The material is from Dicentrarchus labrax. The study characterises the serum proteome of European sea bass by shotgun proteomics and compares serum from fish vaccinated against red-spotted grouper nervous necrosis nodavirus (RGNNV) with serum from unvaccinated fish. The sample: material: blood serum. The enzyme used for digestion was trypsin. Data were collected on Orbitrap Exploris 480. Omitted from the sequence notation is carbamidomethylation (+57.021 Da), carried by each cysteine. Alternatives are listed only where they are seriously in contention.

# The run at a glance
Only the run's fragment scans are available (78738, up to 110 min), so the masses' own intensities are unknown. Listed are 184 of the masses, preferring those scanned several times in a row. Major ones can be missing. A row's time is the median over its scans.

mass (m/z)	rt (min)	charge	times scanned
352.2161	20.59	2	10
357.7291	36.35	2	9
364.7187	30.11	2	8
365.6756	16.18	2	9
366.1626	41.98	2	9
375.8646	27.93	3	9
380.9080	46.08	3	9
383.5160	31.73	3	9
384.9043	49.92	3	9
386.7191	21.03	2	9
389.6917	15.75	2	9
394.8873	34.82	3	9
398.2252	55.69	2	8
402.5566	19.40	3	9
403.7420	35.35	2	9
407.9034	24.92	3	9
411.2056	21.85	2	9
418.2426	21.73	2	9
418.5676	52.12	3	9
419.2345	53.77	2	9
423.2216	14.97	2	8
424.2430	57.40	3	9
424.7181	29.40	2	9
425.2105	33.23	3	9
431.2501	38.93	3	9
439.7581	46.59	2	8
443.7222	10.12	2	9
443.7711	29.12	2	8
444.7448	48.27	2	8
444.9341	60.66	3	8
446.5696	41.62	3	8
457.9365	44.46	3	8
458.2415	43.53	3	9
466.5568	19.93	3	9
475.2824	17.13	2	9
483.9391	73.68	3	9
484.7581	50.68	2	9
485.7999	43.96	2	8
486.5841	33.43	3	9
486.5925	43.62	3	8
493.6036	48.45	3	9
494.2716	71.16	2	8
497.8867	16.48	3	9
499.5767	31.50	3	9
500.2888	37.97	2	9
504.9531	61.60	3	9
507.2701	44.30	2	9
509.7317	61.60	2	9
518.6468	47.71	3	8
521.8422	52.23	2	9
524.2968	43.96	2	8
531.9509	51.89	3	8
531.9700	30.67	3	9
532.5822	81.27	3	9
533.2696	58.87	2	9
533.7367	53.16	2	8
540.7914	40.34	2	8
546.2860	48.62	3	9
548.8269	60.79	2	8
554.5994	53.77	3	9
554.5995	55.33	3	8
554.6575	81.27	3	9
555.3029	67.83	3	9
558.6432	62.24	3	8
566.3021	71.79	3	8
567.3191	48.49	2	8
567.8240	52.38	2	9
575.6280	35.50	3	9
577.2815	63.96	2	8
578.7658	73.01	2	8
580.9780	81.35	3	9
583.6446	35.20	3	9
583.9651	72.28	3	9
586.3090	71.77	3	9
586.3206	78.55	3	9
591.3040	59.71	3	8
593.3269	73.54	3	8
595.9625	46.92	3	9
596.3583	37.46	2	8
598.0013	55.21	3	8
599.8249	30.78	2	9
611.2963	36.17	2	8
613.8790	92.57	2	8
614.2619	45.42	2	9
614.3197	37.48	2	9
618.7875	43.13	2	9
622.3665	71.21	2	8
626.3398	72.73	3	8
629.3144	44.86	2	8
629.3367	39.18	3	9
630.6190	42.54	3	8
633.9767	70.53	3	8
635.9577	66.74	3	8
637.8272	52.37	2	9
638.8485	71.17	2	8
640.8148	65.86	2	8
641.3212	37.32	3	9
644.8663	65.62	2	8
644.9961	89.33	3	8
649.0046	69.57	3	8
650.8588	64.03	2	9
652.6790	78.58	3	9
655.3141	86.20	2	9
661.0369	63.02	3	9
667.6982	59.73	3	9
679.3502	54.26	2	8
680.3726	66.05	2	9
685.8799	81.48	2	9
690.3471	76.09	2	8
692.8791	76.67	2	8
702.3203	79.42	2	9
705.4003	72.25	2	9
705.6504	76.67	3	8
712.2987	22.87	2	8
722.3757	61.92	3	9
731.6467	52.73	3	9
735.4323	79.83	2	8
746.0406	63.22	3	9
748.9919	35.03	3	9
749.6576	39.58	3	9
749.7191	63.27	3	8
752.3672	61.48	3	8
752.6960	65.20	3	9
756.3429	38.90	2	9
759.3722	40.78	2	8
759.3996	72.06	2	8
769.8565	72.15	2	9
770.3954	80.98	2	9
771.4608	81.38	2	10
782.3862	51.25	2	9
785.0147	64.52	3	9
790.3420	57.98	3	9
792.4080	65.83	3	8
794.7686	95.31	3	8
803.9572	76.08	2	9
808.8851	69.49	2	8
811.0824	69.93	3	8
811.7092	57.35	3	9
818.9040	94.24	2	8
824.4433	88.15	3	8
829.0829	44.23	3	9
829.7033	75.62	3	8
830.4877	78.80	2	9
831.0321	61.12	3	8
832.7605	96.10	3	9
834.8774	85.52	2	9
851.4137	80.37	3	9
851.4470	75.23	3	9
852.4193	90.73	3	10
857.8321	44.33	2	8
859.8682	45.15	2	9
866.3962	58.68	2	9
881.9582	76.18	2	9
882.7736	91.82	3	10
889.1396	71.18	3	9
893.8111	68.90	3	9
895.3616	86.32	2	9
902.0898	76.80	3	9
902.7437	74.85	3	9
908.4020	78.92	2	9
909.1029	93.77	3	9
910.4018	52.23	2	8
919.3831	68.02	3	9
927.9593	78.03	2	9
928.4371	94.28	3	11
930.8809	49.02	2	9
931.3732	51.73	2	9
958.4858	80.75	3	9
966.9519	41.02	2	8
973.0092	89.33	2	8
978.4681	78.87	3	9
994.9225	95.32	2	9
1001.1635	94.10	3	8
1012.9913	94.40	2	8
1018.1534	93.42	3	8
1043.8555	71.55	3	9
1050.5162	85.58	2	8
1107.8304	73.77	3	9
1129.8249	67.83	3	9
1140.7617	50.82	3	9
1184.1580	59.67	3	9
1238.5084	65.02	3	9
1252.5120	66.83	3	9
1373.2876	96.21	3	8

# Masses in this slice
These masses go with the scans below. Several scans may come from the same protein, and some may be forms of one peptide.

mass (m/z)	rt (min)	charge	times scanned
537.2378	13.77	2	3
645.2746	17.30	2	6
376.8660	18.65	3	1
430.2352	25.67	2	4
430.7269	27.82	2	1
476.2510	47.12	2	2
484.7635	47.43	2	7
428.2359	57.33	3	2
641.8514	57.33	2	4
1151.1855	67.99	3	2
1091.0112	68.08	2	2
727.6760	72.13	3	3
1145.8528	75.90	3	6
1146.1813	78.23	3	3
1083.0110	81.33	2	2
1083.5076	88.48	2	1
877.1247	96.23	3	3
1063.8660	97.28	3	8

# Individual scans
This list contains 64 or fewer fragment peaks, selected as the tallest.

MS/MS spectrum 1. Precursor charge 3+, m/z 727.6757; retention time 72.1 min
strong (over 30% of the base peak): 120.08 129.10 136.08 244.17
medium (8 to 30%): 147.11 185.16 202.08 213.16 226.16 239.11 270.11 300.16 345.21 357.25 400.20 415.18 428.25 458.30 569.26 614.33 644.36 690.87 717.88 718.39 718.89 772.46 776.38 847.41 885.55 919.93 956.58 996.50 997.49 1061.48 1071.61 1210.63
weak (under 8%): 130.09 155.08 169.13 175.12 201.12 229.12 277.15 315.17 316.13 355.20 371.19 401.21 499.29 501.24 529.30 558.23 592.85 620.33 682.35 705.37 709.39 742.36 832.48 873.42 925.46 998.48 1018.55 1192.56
Candidates, best first: {"SNNLYLVANMGDM[Oxidation]QPCPLK": 0.90}
Identified fragments:
147.11  y1 +K
357.25  y3 +PL
614.33  y5 +PC
1061.48  y9
202.08  b2 +SN
316.13  b3 +N
129.10  y1-H2O
130.09  y1-NH3
136.08  imm(Y)

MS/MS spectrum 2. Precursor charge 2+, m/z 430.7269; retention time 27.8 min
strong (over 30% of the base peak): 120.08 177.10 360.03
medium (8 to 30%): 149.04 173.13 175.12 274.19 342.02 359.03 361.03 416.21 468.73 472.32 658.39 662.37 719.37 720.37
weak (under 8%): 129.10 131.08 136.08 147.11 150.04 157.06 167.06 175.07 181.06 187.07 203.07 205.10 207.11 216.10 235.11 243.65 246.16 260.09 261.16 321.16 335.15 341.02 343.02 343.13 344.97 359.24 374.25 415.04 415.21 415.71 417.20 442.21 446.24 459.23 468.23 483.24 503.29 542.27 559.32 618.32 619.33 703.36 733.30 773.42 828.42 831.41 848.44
Candidates, best first: {"SDGQ[Deamidated]LLAR": 0.90}
Identified fragments:
175.12  y1 +R
246.16  y2 +A
359.24  y3 +L
472.32  y4 +L
658.39  y6 +GQ[Deamidated]
773.42  y7 +D
203.07  b2 +SD
260.09  b3 +G
175.07  a2

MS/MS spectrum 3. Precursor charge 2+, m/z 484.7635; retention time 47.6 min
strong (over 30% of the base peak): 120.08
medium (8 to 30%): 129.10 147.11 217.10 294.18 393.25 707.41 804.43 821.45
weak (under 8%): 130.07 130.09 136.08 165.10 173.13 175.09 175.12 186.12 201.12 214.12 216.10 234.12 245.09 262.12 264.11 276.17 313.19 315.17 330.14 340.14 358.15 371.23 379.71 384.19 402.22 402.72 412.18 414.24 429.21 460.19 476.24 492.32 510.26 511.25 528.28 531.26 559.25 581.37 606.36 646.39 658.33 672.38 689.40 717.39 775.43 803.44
Candidates, best first: {"FNTNVVFK": 0.99}
Identified fragments:
147.11  y1 +K
294.18  y2 +F
393.25  y3 +V
492.32  y4 +V
606.36  y5 +N
707.41  y6 +T
821.45  y7 +N
262.12  b2 +FN
129.10  y1-H2O
130.09  y1-NH3
276.17  y2-H2O
689.40  y6-H2O
803.44  y7-H2O
804.43  y7-NH3
402.22  y7-H2O++
402.72  y7-NH3++
245.09  b2-NH3
460.19  b4-NH3
559.25  b5-NH3
658.33  b6-NH3
234.12  a2
186.12  internal NV-CO
214.12  internal NV
216.10  internal NT
313.19  internal NVV
315.17  internal TNV
330.14  internal NTN
414.24  internal TNVV
429.21  internal NTNV
120.08  imm(F)

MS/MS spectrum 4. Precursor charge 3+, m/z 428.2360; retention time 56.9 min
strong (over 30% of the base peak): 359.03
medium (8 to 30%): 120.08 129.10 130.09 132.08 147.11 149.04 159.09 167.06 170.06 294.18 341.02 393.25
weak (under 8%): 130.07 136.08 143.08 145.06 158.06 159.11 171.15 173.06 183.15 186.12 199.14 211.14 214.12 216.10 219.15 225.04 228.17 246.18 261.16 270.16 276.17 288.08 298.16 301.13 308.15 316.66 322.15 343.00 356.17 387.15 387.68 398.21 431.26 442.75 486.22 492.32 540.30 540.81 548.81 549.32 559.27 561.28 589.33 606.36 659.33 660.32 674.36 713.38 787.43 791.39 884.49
Relative to scan 3, the neutral mass is about 314.17 Da heavier. Recurring here: that scan's y1, y2, y3, y4 and y5.
Candidates, best first: {"WKFNTNVVFK": 0.99}
Identified fragments:
147.11  y1 +K
294.18  y2 +F
393.25  y3 +V
492.32  y4 +V
606.36  y5 +N
548.81  y9++
791.39  b6
129.10  y1-H2O
130.09  y1-NH3
276.17  y2-H2O
589.33  y5-NH3
540.30  y9-NH3++
298.16  b2-NH3
559.27  b4-NH3
659.33  b5-H2O
660.32  b5-NH3
387.68  b6-NH3++
120.08  imm(F)
159.09  imm(W)

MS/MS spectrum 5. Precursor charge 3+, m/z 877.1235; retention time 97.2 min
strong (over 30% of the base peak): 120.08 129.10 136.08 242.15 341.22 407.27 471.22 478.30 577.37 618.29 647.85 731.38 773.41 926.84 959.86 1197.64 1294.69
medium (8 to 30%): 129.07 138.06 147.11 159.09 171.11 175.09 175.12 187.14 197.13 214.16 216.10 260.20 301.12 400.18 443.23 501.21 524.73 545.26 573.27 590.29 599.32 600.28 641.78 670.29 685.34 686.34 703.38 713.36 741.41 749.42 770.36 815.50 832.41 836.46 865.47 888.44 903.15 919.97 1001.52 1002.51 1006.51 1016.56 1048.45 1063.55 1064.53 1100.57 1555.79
Candidates, best first: {"QLVYPTAW[Oxidation]VNFPPVLDSVQFHR": 0.65, "QLVYP[Oxidation]TAWVNFPPVLDSVQFHR": 0.05}
Same sequence; the site is what is uncertain.
Identified fragments for the first candidate:
175.12  y1 +R
888.44  y7
1001.52  y8 +L
1100.57  y9 +V
1197.64  y10 +P
599.32  y10++
1294.69  y11 +P
647.85  y11++
1555.79  y13 +NF
1063.55  y18++
242.15  b2 +QL
341.22  b3 +V
773.41  b7
919.97  y15-H2O++
1006.51  y17-NH3++
214.16  a2
197.13  internal PV
407.27  internal PPVL
120.08  imm(F)
136.08  imm(Y)
159.09  imm(W)

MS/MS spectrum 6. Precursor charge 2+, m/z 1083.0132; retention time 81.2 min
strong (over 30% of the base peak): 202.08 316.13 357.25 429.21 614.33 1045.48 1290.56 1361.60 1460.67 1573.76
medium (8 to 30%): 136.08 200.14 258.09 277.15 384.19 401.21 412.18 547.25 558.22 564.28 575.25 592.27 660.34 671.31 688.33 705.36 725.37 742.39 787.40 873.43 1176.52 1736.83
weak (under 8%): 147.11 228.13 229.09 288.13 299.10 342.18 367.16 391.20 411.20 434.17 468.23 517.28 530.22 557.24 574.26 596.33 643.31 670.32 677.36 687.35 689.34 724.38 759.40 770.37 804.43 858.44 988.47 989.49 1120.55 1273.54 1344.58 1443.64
Relative to scan 1, this peptide measures about 15.99 Da lighter. The peaks in common include scan 1's b2, b3, y1, y3 and y5. Moved by the same mass: that scan's y9 to 1045.48.
Candidates, best first: {"SNNLYLVANMGDMQPCPLK": 0.99}
Identified fragments:
147.11  y1 +K
357.25  y3 +PL
517.28  y4 +C
614.33  y5 +P
742.39  y6 +Q
873.43  y7 +M
1045.48  y9 +GD
1176.52  y10 +M
1290.56  y11 +N
1361.60  y12 +A
1460.67  y13 +V
1573.76  y14 +L
1736.83  y15 +Y
202.08  b2 +SN
316.13  b3 +N
429.21  b4 +L
592.27  b5 +Y
705.36  b6 +L
804.43  b7 +V
1120.55  b10 +ANM
725.37  y6-NH3
1273.54  y11-NH3
1344.58  y12-NH3
1443.64  y13-NH3
299.10  b3-NH3
411.20  b4-H2O
412.18  b4-NH3
574.26  b5-H2O
575.25  b5-NH3
687.35  b6-H2O
688.33  b6-NH3
787.40  b7-NH3
858.44  b8-NH3
288.13  a3
401.21  a4
564.28  a5
677.36  a6
200.14  internal NL-CO
228.13  internal NL
229.09  internal NN
258.09  internal PC
277.15  internal LY
342.18  internal NNL
391.20  internal NLY
468.23  internal PCPL
136.08  imm(Y)

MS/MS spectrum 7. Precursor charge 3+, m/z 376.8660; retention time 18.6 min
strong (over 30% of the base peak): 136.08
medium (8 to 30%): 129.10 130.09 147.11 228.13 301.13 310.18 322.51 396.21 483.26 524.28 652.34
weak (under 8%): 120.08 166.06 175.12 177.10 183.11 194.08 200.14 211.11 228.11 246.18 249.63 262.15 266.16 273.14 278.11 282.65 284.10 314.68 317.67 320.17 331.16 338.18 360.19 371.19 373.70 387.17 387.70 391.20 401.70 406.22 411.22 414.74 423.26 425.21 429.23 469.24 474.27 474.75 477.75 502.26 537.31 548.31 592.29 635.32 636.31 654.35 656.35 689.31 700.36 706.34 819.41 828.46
Candidates, best first: {"YHKYNLYK": 0.99}
Identified fragments:
147.11  y1 +K
310.18  y2 +Y
423.26  y3 +L
537.31  y4 +N
700.36  y5 +Y
828.46  y6 +K
414.74  y6++
483.26  y7++ +H
322.51  y7+++
301.13  b2 +YH
429.23  b3 +K
592.29  b4 +Y
706.34  b5 +N
819.41  b6 +L
129.10  y1-H2O
130.09  y1-NH3
406.22  y6-NH3++
474.75  y7-NH3++
411.22  b3-H2O
689.31  b5-NH3
401.70  b6-NH3++
273.14  a2
371.19  prec-NH3+++
200.14  internal NL-CO
228.13  internal NL
266.16  internal HK
278.11  internal YN
391.20  internal YNL
136.08  imm(Y)

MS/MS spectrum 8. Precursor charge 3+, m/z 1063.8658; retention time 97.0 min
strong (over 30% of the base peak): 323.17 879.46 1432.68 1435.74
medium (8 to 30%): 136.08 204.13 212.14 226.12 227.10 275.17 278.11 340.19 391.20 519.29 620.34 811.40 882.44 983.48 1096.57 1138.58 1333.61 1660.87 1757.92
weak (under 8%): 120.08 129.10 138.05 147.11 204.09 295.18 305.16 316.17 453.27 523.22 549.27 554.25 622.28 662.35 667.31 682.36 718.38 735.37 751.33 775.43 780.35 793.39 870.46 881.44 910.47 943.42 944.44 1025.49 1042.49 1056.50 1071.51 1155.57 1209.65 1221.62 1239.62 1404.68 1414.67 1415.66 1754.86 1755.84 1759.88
Candidates, best first: {"YNLYKEPYFDVPPQPEIITFDTPFAGK": 0.99}
Identified fragments:
147.11  y1 +K
204.13  y2 +G
275.17  y3 +A
519.29  y5 +PF
620.34  y6 +T
735.37  y7 +D
882.44  y8 +F
983.48  y9 +T
1096.57  y10 +I
1209.65  y11 +I
1435.74  y13 +PE
718.38  y13++
1660.87  y15 +PQ
1757.92  y16 +P
879.46  y16++
278.11  b2 +YN
391.20  b3 +L
682.36  b5 +YK
811.40  b6 +E
1071.51  b8 +PY
1333.61  b10 +FD
667.31  b10++
1432.68  b11 +V
129.10  y1-H2O
870.46  y16-H2O++
793.39  b6-H2O
1414.67  b11-H2O
1415.66  b11-NH3
1404.68  a11
226.12  internal PQ
227.10  internal EP
316.17  internal PFA
323.17  internal PPQ
340.19  internal PEI
453.27  internal PEII
523.22  internal PYFD
549.27  internal PPQPE
622.28  internal PYFDV
662.35  internal PPQPEI
120.08  imm(F)
136.08  imm(Y)

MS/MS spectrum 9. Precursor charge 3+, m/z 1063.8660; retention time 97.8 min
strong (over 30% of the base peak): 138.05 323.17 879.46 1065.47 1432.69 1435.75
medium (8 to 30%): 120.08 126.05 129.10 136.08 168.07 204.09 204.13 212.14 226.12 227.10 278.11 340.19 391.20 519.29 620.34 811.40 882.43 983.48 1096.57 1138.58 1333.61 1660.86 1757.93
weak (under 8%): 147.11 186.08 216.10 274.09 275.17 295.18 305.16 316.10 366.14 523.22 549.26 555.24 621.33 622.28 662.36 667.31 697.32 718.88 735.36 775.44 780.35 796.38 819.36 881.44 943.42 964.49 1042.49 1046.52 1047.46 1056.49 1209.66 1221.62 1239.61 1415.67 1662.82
Same precursor as scan 8. Shared peaks include that scan's y8, y9, y10, y11, y13, y15, y16 and y16++.
Candidates, best first: {"YNLYKEPYFDVPPQPEIITFDTPFAGK": 0.99}
Identified fragments:
147.11  y1 +K
204.13  y2 +G
275.17  y3 +A
519.29  y5 +PF
620.34  y6 +T
735.36  y7 +D
882.43  y8 +F
983.48  y9 +T
1096.57  y10 +I
1209.66  y11 +I
1435.75  y13 +PE
1660.86  y15 +PQ
1757.93  y16 +P
879.46  y16++
278.11  b2 +YN
391.20  b3 +L
811.40  b6 +YKE
1333.61  b10
667.31  b10++
1432.69  b11 +V
129.10  y1-H2O
226.12  internal PQ
227.10  internal EP
323.17  internal PPQ
340.19  internal PEI
523.22  internal PYFD
549.26  internal PPQPE
622.28  internal PYFDV
120.08  imm(F)
136.08  imm(Y)

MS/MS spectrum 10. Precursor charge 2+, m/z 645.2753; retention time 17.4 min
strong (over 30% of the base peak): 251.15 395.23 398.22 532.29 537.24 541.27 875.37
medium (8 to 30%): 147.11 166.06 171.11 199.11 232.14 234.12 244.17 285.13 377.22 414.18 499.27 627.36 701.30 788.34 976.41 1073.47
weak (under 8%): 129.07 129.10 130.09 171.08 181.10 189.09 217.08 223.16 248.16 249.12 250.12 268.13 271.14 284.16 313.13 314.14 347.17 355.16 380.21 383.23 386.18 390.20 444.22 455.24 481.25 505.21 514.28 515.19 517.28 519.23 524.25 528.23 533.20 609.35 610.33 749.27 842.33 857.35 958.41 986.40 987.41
Candidates, best first: {"TDPTSSCPPDGR": 0.99}
Identified fragments:
232.14  y2 +GR
347.17  y3 +D
444.22  y4 +P
541.27  y5 +P
701.30  y6 +C
788.34  y7 +S
875.37  y8 +S
976.41  y9 +T
1073.47  y10 +P
537.24  y10++
217.08  b2 +TD
314.14  b3 +P
749.27  b7
524.25  y5-NH3
857.35  y8-H2O
958.41  y9-H2O
528.23  y10-H2O++
189.09  a2
533.20  internal PTSSC

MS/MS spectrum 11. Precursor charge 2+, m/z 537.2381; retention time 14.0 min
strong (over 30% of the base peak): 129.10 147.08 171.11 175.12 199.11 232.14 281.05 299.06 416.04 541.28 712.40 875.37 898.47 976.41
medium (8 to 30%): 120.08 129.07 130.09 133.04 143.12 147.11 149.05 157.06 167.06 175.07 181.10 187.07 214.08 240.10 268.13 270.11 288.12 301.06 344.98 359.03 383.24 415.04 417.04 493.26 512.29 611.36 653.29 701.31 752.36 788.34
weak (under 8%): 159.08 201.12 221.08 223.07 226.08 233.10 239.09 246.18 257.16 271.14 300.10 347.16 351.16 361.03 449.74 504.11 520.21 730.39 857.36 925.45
Against scan 10, the neutral mass is about 216.07 Da lighter. Recurring here: scan 10's y2, y3, y5, y6, y7, y8 and y9.
Candidates, best first: {"PTSSCPPDGR": 0.99}
Identified fragments:
175.12  y1 +R
232.14  y2 +G
347.16  y3 +D
541.28  y5 +PP
271.14  y5++
701.31  y6 +C
351.16  y6++
788.34  y7 +S
875.37  y8 +S
976.41  y9 +T
199.11  b2 +PT
857.36  y8-H2O
181.10  b2-H2O
268.13  b3-H2O
171.11  a2
270.11  internal PDG
133.04  imm(C(cam))

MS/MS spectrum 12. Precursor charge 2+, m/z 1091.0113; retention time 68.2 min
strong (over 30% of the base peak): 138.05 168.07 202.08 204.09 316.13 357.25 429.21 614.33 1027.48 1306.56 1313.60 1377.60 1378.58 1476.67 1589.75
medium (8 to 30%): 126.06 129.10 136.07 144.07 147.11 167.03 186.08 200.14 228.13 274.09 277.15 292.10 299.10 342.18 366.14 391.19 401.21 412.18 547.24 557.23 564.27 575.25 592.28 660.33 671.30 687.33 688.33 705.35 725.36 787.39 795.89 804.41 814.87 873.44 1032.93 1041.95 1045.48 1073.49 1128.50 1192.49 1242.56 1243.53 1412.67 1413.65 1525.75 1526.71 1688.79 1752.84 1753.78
Same neutral mass as scan 1, at another charge, but 4 min earlier. A modification may sit on another residue here, which would move the fragments between the two sites. Recurring here: scan 1's b2, b3, y1, y3 and y5.
Candidates, best first: {"SNNLYLVANM[Oxidation]GDMQPCPLK": 0.99}
Identified fragments:
147.11  y1 +K
357.25  y3 +PL
614.33  y5 +PC
873.44  y7 +MQ
1045.48  y9 +GD
1306.56  y11 +NM[Oxidation]
1377.60  y12 +A
1476.67  y13 +V
1589.75  y14 +L
1752.84  y15 +Y
202.08  b2 +SN
316.13  b3 +N
429.21  b4 +L
592.28  b5 +Y
705.35  b6 +L
804.41  b7 +V
129.10  y1-H2O
725.36  y6-NH3
1027.48  y9-H2O
1242.56  y11-CH4SO
1313.60  y12-CH4SO
1412.67  y13-CH4SO
1525.75  y14-CH4SO
299.10  b3-NH3
412.18  b4-NH3
575.25  b5-NH3
687.33  b6-H2O
688.33  b6-NH3
787.39  b7-NH3
200.14  internal NL-CO
228.13  internal NL
277.15  internal LY
342.18  internal NNL
136.07  imm(Y)

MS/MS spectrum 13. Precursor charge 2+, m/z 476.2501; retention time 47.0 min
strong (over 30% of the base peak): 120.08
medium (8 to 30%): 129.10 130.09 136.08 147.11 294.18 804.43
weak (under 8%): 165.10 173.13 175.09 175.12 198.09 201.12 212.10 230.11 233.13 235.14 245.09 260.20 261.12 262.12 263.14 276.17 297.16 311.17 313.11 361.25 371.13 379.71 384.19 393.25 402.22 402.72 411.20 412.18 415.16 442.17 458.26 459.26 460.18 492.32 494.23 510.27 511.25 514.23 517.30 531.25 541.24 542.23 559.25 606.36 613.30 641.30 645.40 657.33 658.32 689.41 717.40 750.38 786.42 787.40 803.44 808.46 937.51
Relative to scan 3, the neutral mass is about 17.03 Da lighter. Recurring here: scan 3's y1, y2, y3, y4 and y5. Moved by the same mass: scan 3's b2 to 245.09, y7 to 804.43.
Candidates, best first: {"FN[Ammonia-loss]TNVVFK": 0.65, "FNTN[Ammonia-loss]VVFK": 0.05}
Same sequence; the site is what is uncertain.
Identified fragments for the first candidate:
147.11  y1 +K
294.18  y2 +F
393.25  y3 +V
492.32  y4 +V
606.36  y5 +N
804.43  y7 +N[Ammonia-loss]T
402.72  y7++
245.09  b2 +FN[Ammonia-loss]
460.18  b4 +TN
559.25  b5 +V
658.32  b6 +V
129.10  y1-H2O
130.09  y1-NH3
276.17  y2-H2O
689.41  y6-H2O
786.42  y7-H2O
787.40  y7-NH3
442.17  b4-H2O
541.24  b5-H2O
542.23  b5-NH3
531.25  a5
313.11  internal N[Ammonia-loss]TN
412.18  internal N[Ammonia-loss]TNV
120.08  imm(F)

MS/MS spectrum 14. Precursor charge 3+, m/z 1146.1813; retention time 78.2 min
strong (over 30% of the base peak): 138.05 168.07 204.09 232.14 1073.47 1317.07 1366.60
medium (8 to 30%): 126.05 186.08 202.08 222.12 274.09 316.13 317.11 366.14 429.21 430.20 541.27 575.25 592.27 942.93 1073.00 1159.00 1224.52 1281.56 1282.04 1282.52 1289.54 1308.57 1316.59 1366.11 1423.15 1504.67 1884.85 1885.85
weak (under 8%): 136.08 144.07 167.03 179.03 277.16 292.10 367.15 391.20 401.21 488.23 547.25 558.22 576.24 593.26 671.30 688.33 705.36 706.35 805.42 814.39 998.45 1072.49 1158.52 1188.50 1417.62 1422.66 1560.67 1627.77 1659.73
Relative to scan 6, this peptide measures about 1271.51 Da heavier. Shared peaks include that scan's b2, b3, b4, b5 and b6.
Candidates, best first: {"SNNLYLVANMGDMQ[Deamidated]PCPLKTDPTSSCPPDGR": 0.60, "SNNLYLVAN[Deamidated]MGDMQPCPLKTDPTSSCPPDGR": 0.20}
Same sequence; the site is what is uncertain.
Identified fragments for the first candidate:
232.14  y2 +GR
541.27  y5 +PPD
1073.47  y10
1188.50  y11 +D
1289.54  y12 +T
1417.62  y13 +K
1627.77  y15 +PL
814.39  y15++
1884.85  y17 +PC
942.93  y17++
1159.00  y21++
1224.52  y22++ +M
1317.07  y24++ +AN
1366.60  y25++ +V
1423.15  y26++ +L
1504.67  y27++ +Y
202.08  b2 +SN
316.13  b3 +N
429.21  b4 +L
592.27  b5 +Y
705.36  b6 +L
998.45  y18-H2O++
575.25  b5-NH3
688.33  b6-NH3
1316.59  b24-NH3++
401.21  a4
277.16  internal LY
391.20  internal NLY
136.08  imm(Y)
1885.85  y17 M+1

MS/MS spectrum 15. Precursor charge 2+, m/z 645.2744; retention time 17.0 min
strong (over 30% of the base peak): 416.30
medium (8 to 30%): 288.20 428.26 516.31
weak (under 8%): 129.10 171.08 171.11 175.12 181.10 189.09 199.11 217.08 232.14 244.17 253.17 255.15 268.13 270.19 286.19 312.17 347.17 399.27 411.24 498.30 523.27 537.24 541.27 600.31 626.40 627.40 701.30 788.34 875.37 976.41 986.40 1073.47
The same precursor as scan 10 and at about the same time. The peaks in common include scan 10's y3, y5, y6, y7, y8, y9, y10 and y10++.
Candidates, best first: {"TDPTSSCPPDGR": 0.99}
Identified fragments:
175.12  y1 +R
232.14  y2 +G
347.17  y3 +D
541.27  y5 +PP
701.30  y6 +C
788.34  y7 +S
875.37  y8 +S
976.41  y9 +T
1073.47  y10 +P
537.24  y10++
217.08  b2 +TD
523.27  y5-H2O
189.09  a2

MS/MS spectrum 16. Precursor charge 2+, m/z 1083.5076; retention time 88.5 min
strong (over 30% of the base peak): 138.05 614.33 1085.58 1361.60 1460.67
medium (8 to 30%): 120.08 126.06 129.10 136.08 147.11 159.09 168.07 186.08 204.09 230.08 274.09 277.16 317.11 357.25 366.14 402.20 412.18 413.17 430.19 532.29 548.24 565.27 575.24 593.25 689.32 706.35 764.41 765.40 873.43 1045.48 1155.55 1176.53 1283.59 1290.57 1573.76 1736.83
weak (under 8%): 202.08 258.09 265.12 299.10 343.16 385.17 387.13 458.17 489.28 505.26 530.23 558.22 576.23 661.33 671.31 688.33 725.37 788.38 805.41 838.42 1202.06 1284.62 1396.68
Against scan 6, the neutral mass is about 0.99 Da heavier. The peaks in common include that scan's y7, y9, y10, y11, y12, y13, y14 and y15. Shifted by that mass: scan 6's b3 to 317.11, b4 to 430.19, b5 to 593.25, b6 to 706.35, b7 to 805.41.
Candidates, best first: {"SNN[Deamidated]LYLVANMGDMQPCPLK": 0.70, "SN[Deamidated]NLYLVANMGDMQPCPLK": 0.25}
Same sequence; the site is what is uncertain.
Identified fragments for the first candidate:
147.11  y1 +K
357.25  y3 +PL
614.33  y5 +PC
873.43  y7 +MQ
1045.48  y9 +GD
1176.53  y10 +M
1290.57  y11 +N
1361.60  y12 +A
1460.67  y13 +V
1573.76  y14 +L
1736.83  y15 +Y
202.08  b2 +SN
317.11  b3 +N[Deamidated]
430.19  b4 +L
593.25  b5 +Y
706.35  b6 +L
805.41  b7 +V
129.10  y1-H2O
725.37  y6-NH3
299.10  b3-H2O
412.18  b4-H2O
413.17  b4-NH3
575.24  b5-H2O
576.23  b5-NH3
688.33  b6-H2O
788.38  b7-NH3
402.20  a4
565.27  a5
230.08  internal NN[Deamidated]
277.16  internal LY
343.16  internal NN[Deamidated]L
136.08  imm(Y)

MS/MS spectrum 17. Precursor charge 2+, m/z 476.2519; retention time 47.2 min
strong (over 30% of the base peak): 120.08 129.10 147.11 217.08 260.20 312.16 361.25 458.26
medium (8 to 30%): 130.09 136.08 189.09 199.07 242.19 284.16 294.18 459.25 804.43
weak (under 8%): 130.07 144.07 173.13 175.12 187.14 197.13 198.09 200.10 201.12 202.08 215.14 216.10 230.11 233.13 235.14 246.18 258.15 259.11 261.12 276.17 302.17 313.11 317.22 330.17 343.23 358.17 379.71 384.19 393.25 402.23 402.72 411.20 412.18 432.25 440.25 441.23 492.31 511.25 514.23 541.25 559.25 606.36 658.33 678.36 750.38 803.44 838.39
Candidates, best first: {"FN[Ammonia-loss]TNVVFK": 0.40}
Identified fragments:
147.11  y1 +K
294.18  y2 +F
393.25  y3 +V
492.31  y4 +V
606.36  y5 +N
804.43  y7 +N[Ammonia-loss]T
402.72  y7++
559.25  b5
658.33  b6 +V
129.10  y1-H2O
130.09  y1-NH3
276.17  y2-H2O
541.25  b5-H2O
313.11  internal N[Ammonia-loss]TN
412.18  internal N[Ammonia-loss]TNV
120.08  imm(F)

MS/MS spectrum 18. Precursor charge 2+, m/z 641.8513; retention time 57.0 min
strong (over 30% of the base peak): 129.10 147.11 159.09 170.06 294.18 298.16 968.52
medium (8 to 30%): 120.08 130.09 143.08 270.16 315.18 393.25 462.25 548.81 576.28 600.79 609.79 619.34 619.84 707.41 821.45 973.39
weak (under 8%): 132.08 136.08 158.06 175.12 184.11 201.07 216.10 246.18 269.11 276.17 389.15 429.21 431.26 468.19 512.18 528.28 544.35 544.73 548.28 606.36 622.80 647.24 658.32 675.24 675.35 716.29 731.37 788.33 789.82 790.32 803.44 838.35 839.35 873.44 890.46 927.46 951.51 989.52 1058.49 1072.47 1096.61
Same neutral mass as scan 4, in a different charge state and at about the same time. The peaks in common include scan 4's y1, y2, y3, y5 and y9++.
Candidates, best first: {"WKFNTNVVFK": 0.99}
Identified fragments:
147.11  y1 +K
294.18  y2 +F
393.25  y3 +V
606.36  y5 +NV
707.41  y6 +T
821.45  y7 +N
968.52  y8 +F
1096.61  y9 +K
548.81  y9++
315.18  b2 +WK
462.25  b3 +F
890.46  b7
989.52  b8 +V
129.10  y1-H2O
130.09  y1-NH3
276.17  y2-H2O
803.44  y7-H2O
298.16  b2-NH3
873.44  b7-NH3
216.10  internal NT
429.21  internal NTNV
120.08  imm(F)
159.09  imm(W)

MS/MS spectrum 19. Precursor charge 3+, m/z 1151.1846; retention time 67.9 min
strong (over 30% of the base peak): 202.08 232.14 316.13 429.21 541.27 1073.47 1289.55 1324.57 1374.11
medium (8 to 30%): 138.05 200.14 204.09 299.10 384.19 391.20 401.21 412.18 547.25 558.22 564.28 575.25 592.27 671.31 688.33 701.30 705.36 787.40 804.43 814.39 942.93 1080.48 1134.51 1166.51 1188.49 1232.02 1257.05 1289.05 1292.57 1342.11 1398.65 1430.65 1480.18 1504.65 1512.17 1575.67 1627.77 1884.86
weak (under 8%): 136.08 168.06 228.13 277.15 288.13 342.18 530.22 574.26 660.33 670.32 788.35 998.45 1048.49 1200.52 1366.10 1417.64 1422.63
Compared with scan 12, this peptide measures about 1270.52 Da heavier. Recurring here: that scan's b2, b3, b4, b5, b6 and b7. Moved by the same mass: that scan's y1 to 1417.64 (y13 here), y3 to 1627.77 (y15 here), y5 to 1884.86 (y17 here).
Candidates, best first: {"SNNLYLVANMGDM[Oxidation]QPCPLKTDPTSSCPPDGR": 0.99}
Identified fragments:
232.14  y2 +GR
541.27  y5 +PPD
701.30  y6 +C
1073.47  y10
1188.49  y11 +D
1289.55  y12 +T
1417.64  y13 +K
1627.77  y15 +PL
814.39  y15++
1884.86  y17 +PC
942.93  y17++
1080.48  y19++ +M[Oxidation]Q
1166.51  y21++ +GD
1232.02  y22++ +M
1289.05  y23++ +N
1324.57  y24++ +A
1374.11  y25++ +V
1430.65  y26++ +L
1512.17  y27++ +Y
202.08  b2 +SN
316.13  b3 +N
429.21  b4 +L
592.27  b5 +Y
705.36  b6 +L
804.43  b7 +V
1504.65  b27++
998.45  y18-NH3++
1048.49  y19-CH4SO++
1134.51  y21-CH4SO++
1257.05  y23-CH4SO++
1292.57  y24-CH4SO++
1342.11  y25-CH4SO++
1398.65  y26-CH4SO++
1480.18  y27-CH4SO++
299.10  b3-NH3
412.18  b4-NH3
574.26  b5-H2O
575.25  b5-NH3
688.33  b6-NH3
787.40  b7-NH3
288.13  a3
401.21  a4
564.28  a5
200.14  internal NL-CO
228.13  internal NL
277.15  internal LY
342.18  internal NNL
391.20  internal NLY
136.08  imm(Y)

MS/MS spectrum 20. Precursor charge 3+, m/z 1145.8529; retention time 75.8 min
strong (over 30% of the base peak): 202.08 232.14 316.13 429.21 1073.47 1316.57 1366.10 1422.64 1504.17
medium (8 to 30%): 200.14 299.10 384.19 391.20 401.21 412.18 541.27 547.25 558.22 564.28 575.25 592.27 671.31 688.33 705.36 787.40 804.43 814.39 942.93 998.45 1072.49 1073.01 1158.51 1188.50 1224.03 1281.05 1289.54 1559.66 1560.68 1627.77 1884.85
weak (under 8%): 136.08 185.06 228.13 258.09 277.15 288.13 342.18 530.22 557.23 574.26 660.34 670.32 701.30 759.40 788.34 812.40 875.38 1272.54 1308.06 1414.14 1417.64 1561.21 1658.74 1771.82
Compared with scan 19, the neutral mass is about 16.00 Da lighter. The peaks in common include that scan's y10, y11, y12, y13, y15, y15++, y17 and y17++. Moved by the same mass, divided by the ion's charge: scan 19's y19++ to 1072.49, y21++ to 1158.51, y22++ to 1224.03, y23++ to 1281.05, y24++ to 1316.57.
Candidates, best first: {"SNNLYLVANMGDMQPCPLKTDPTSSCPPDGR": 0.99}
Identified fragments:
232.14  y2 +GR
541.27  y5 +PPD
701.30  y6 +C
788.34  y7 +S
1073.47  y10 +PTS
1188.50  y11 +D
1289.54  y12 +T
1417.64  y13 +K
1627.77  y15 +PL
814.39  y15++
1884.85  y17 +PC
942.93  y17++
1072.49  y19++ +MQ
1158.51  y21++ +GD
1224.03  y22++ +M
1281.05  y23++ +N
1316.57  y24++ +A
1366.10  y25++ +V
1422.64  y26++ +L
1504.17  y27++ +Y
202.08  b2 +SN
316.13  b3 +N
429.21  b4 +L
592.27  b5 +Y
705.36  b6 +L
804.43  b7 +V
998.45  y18-NH3++
1308.06  y24-NH3++
1414.14  y26-NH3++
185.06  b2-NH3
299.10  b3-NH3
412.18  b4-NH3
574.26  b5-H2O
575.25  b5-NH3
688.33  b6-NH3
787.40  b7-NH3
288.13  a3
401.21  a4
564.28  a5
200.14  internal NL-CO
228.13  internal NL
258.09  internal PC
277.15  internal LY
342.18  internal NNL
391.20  internal NLY
136.08  imm(Y)

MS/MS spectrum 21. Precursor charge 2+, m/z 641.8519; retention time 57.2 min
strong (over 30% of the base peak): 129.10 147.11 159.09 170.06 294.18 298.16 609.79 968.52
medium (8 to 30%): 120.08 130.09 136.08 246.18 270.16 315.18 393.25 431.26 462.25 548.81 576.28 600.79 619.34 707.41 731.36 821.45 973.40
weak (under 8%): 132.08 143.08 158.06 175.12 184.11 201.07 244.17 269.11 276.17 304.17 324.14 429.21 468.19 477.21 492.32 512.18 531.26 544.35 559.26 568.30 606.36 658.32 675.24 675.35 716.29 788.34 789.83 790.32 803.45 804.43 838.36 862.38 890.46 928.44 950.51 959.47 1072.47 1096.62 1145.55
Same precursor as scan 18 and at about the same time. The peaks in common include scan 18's y2, y3, y5, y6, y7, y8, y9 and y9++.
Candidates, best first: {"WKFNTNVVFK": 0.99}
Identified fragments:
147.11  y1 +K
294.18  y2 +F
393.25  y3 +V
492.32  y4 +V
606.36  y5 +N
707.41  y6 +T
821.45  y7 +N
968.52  y8 +F
1096.62  y9 +K
548.81  y9++
315.18  b2 +WK
462.25  b3 +F
890.46  b7
129.10  y1-H2O
130.09  y1-NH3
276.17  y2-H2O
803.45  y7-H2O
804.43  y7-NH3
950.51  y8-H2O
298.16  b2-NH3
429.21  internal NTNV
477.21  internal FNTN
120.08  imm(F)
159.09  imm(W)

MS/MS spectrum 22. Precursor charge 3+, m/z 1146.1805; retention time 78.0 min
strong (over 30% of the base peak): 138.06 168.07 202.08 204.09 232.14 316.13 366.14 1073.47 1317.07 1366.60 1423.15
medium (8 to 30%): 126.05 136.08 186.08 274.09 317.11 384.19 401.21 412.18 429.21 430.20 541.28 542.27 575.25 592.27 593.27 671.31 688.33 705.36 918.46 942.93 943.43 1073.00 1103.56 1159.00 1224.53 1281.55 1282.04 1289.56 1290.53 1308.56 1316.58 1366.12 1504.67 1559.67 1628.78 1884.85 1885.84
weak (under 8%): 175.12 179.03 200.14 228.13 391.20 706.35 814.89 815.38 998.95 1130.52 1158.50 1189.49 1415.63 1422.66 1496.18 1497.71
Candidates, best first: none found

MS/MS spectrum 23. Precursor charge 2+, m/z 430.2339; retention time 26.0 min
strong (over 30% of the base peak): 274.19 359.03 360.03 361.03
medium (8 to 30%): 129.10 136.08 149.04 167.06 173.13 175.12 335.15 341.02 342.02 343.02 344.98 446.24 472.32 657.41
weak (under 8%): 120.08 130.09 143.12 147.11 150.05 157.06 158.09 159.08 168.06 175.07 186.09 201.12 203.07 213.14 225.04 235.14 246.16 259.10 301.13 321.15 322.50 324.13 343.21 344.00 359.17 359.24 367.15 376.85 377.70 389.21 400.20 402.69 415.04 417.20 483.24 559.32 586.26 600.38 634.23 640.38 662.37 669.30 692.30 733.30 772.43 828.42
Compared with scan 2, the neutral mass is about 0.99 Da lighter. Recurring here: that scan's b2, y1, y2, y3 and y4. Shifted by that mass: that scan's y6 to 657.41, y7 to 772.43.
Candidates, best first: {"SDGQLLAR": 0.90}
Identified fragments:
175.12  y1 +R
246.16  y2 +A
359.24  y3 +L
472.32  y4 +L
600.38  y5 +Q
657.41  y6 +G
772.43  y7 +D
203.07  b2 +SD
158.09  y1-NH3
640.38  y6-NH3
175.07  a2

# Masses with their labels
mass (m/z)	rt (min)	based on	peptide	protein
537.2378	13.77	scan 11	PTSSCPPDGR	Biotinidase (A0A8C4ELY3)
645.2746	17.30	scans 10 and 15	TDPTSSCPPDGR	Biotinidase (A0A8C4ELY3)
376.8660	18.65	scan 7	YHKYNLYK	Biotinidase (A0A8C4ELY3)
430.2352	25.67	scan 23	SDGQLLAR	Biotinidase (A0A8C4ELY3)
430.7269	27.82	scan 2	SDGQ[Deamidated]LLAR	Biotinidase (A0A8C4ELY3)
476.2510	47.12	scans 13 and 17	FN[Ammonia-loss]TNVVFK (uncertain)	Biotinidase (A0A8C4ELY3), if the peptide is right
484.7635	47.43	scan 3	FNTNVVFK	Biotinidase (A0A8C4ELY3)
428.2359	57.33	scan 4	WKFNTNVVFK	Biotinidase (A0A8C4ELY3)
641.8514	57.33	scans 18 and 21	WKFNTNVVFK	Biotinidase (A0A8C4ELY3)
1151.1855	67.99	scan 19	SNNLYLVANMGDM[Oxidation]QPCPLKTDPTSSCPPDGR	Biotinidase (A0A8C4ELY3)
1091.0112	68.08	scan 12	SNNLYLVANM[Oxidation]GDMQPCPLK	Biotinidase (A0A8C4ELY3)
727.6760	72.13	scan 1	SNNLYLVANMGDM[Oxidation]QPCPLK	Biotinidase (A0A8C4ELY3)
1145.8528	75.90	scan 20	SNNLYLVANMGDMQPCPLKTDPTSSCPPDGR	Biotinidase (A0A8C4ELY3)
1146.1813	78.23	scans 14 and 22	SNNLYLVANMGDMQ[Deamidated]PCPLKTDPTSSCPPDGR (uncertain)	Biotinidase (A0A8C4ELY3), if the peptide is right
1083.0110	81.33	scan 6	SNNLYLVANMGDMQPCPLK	Biotinidase (A0A8C4ELY3)
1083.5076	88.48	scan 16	SNN[Deamidated]LYLVANMGDMQPCPLK (site uncertain)	Biotinidase (A0A8C4ELY3)
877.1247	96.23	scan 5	QLVYPTAW[Oxidation]VNFPPVLDSVQFHR (uncertain)	Biotinidase (A0A8C4ELY3), if the peptide is right
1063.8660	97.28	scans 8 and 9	YNLYKEPYFDVPPQPEIITFDTPFAGK	Biotinidase (A0A8C4ELY3)

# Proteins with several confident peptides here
- Scans 1, 2, 3, 4, 6, 7, 8, 9, 10, 11, 12, 15, 16, 18, 19, 20, 21 and 23: 9 peptides of Biotinidase (A0A8C4ELY3). These scans cover residues 153-231 of its 537 residues. Scans 5, 13, 14 and 17 may belong here too.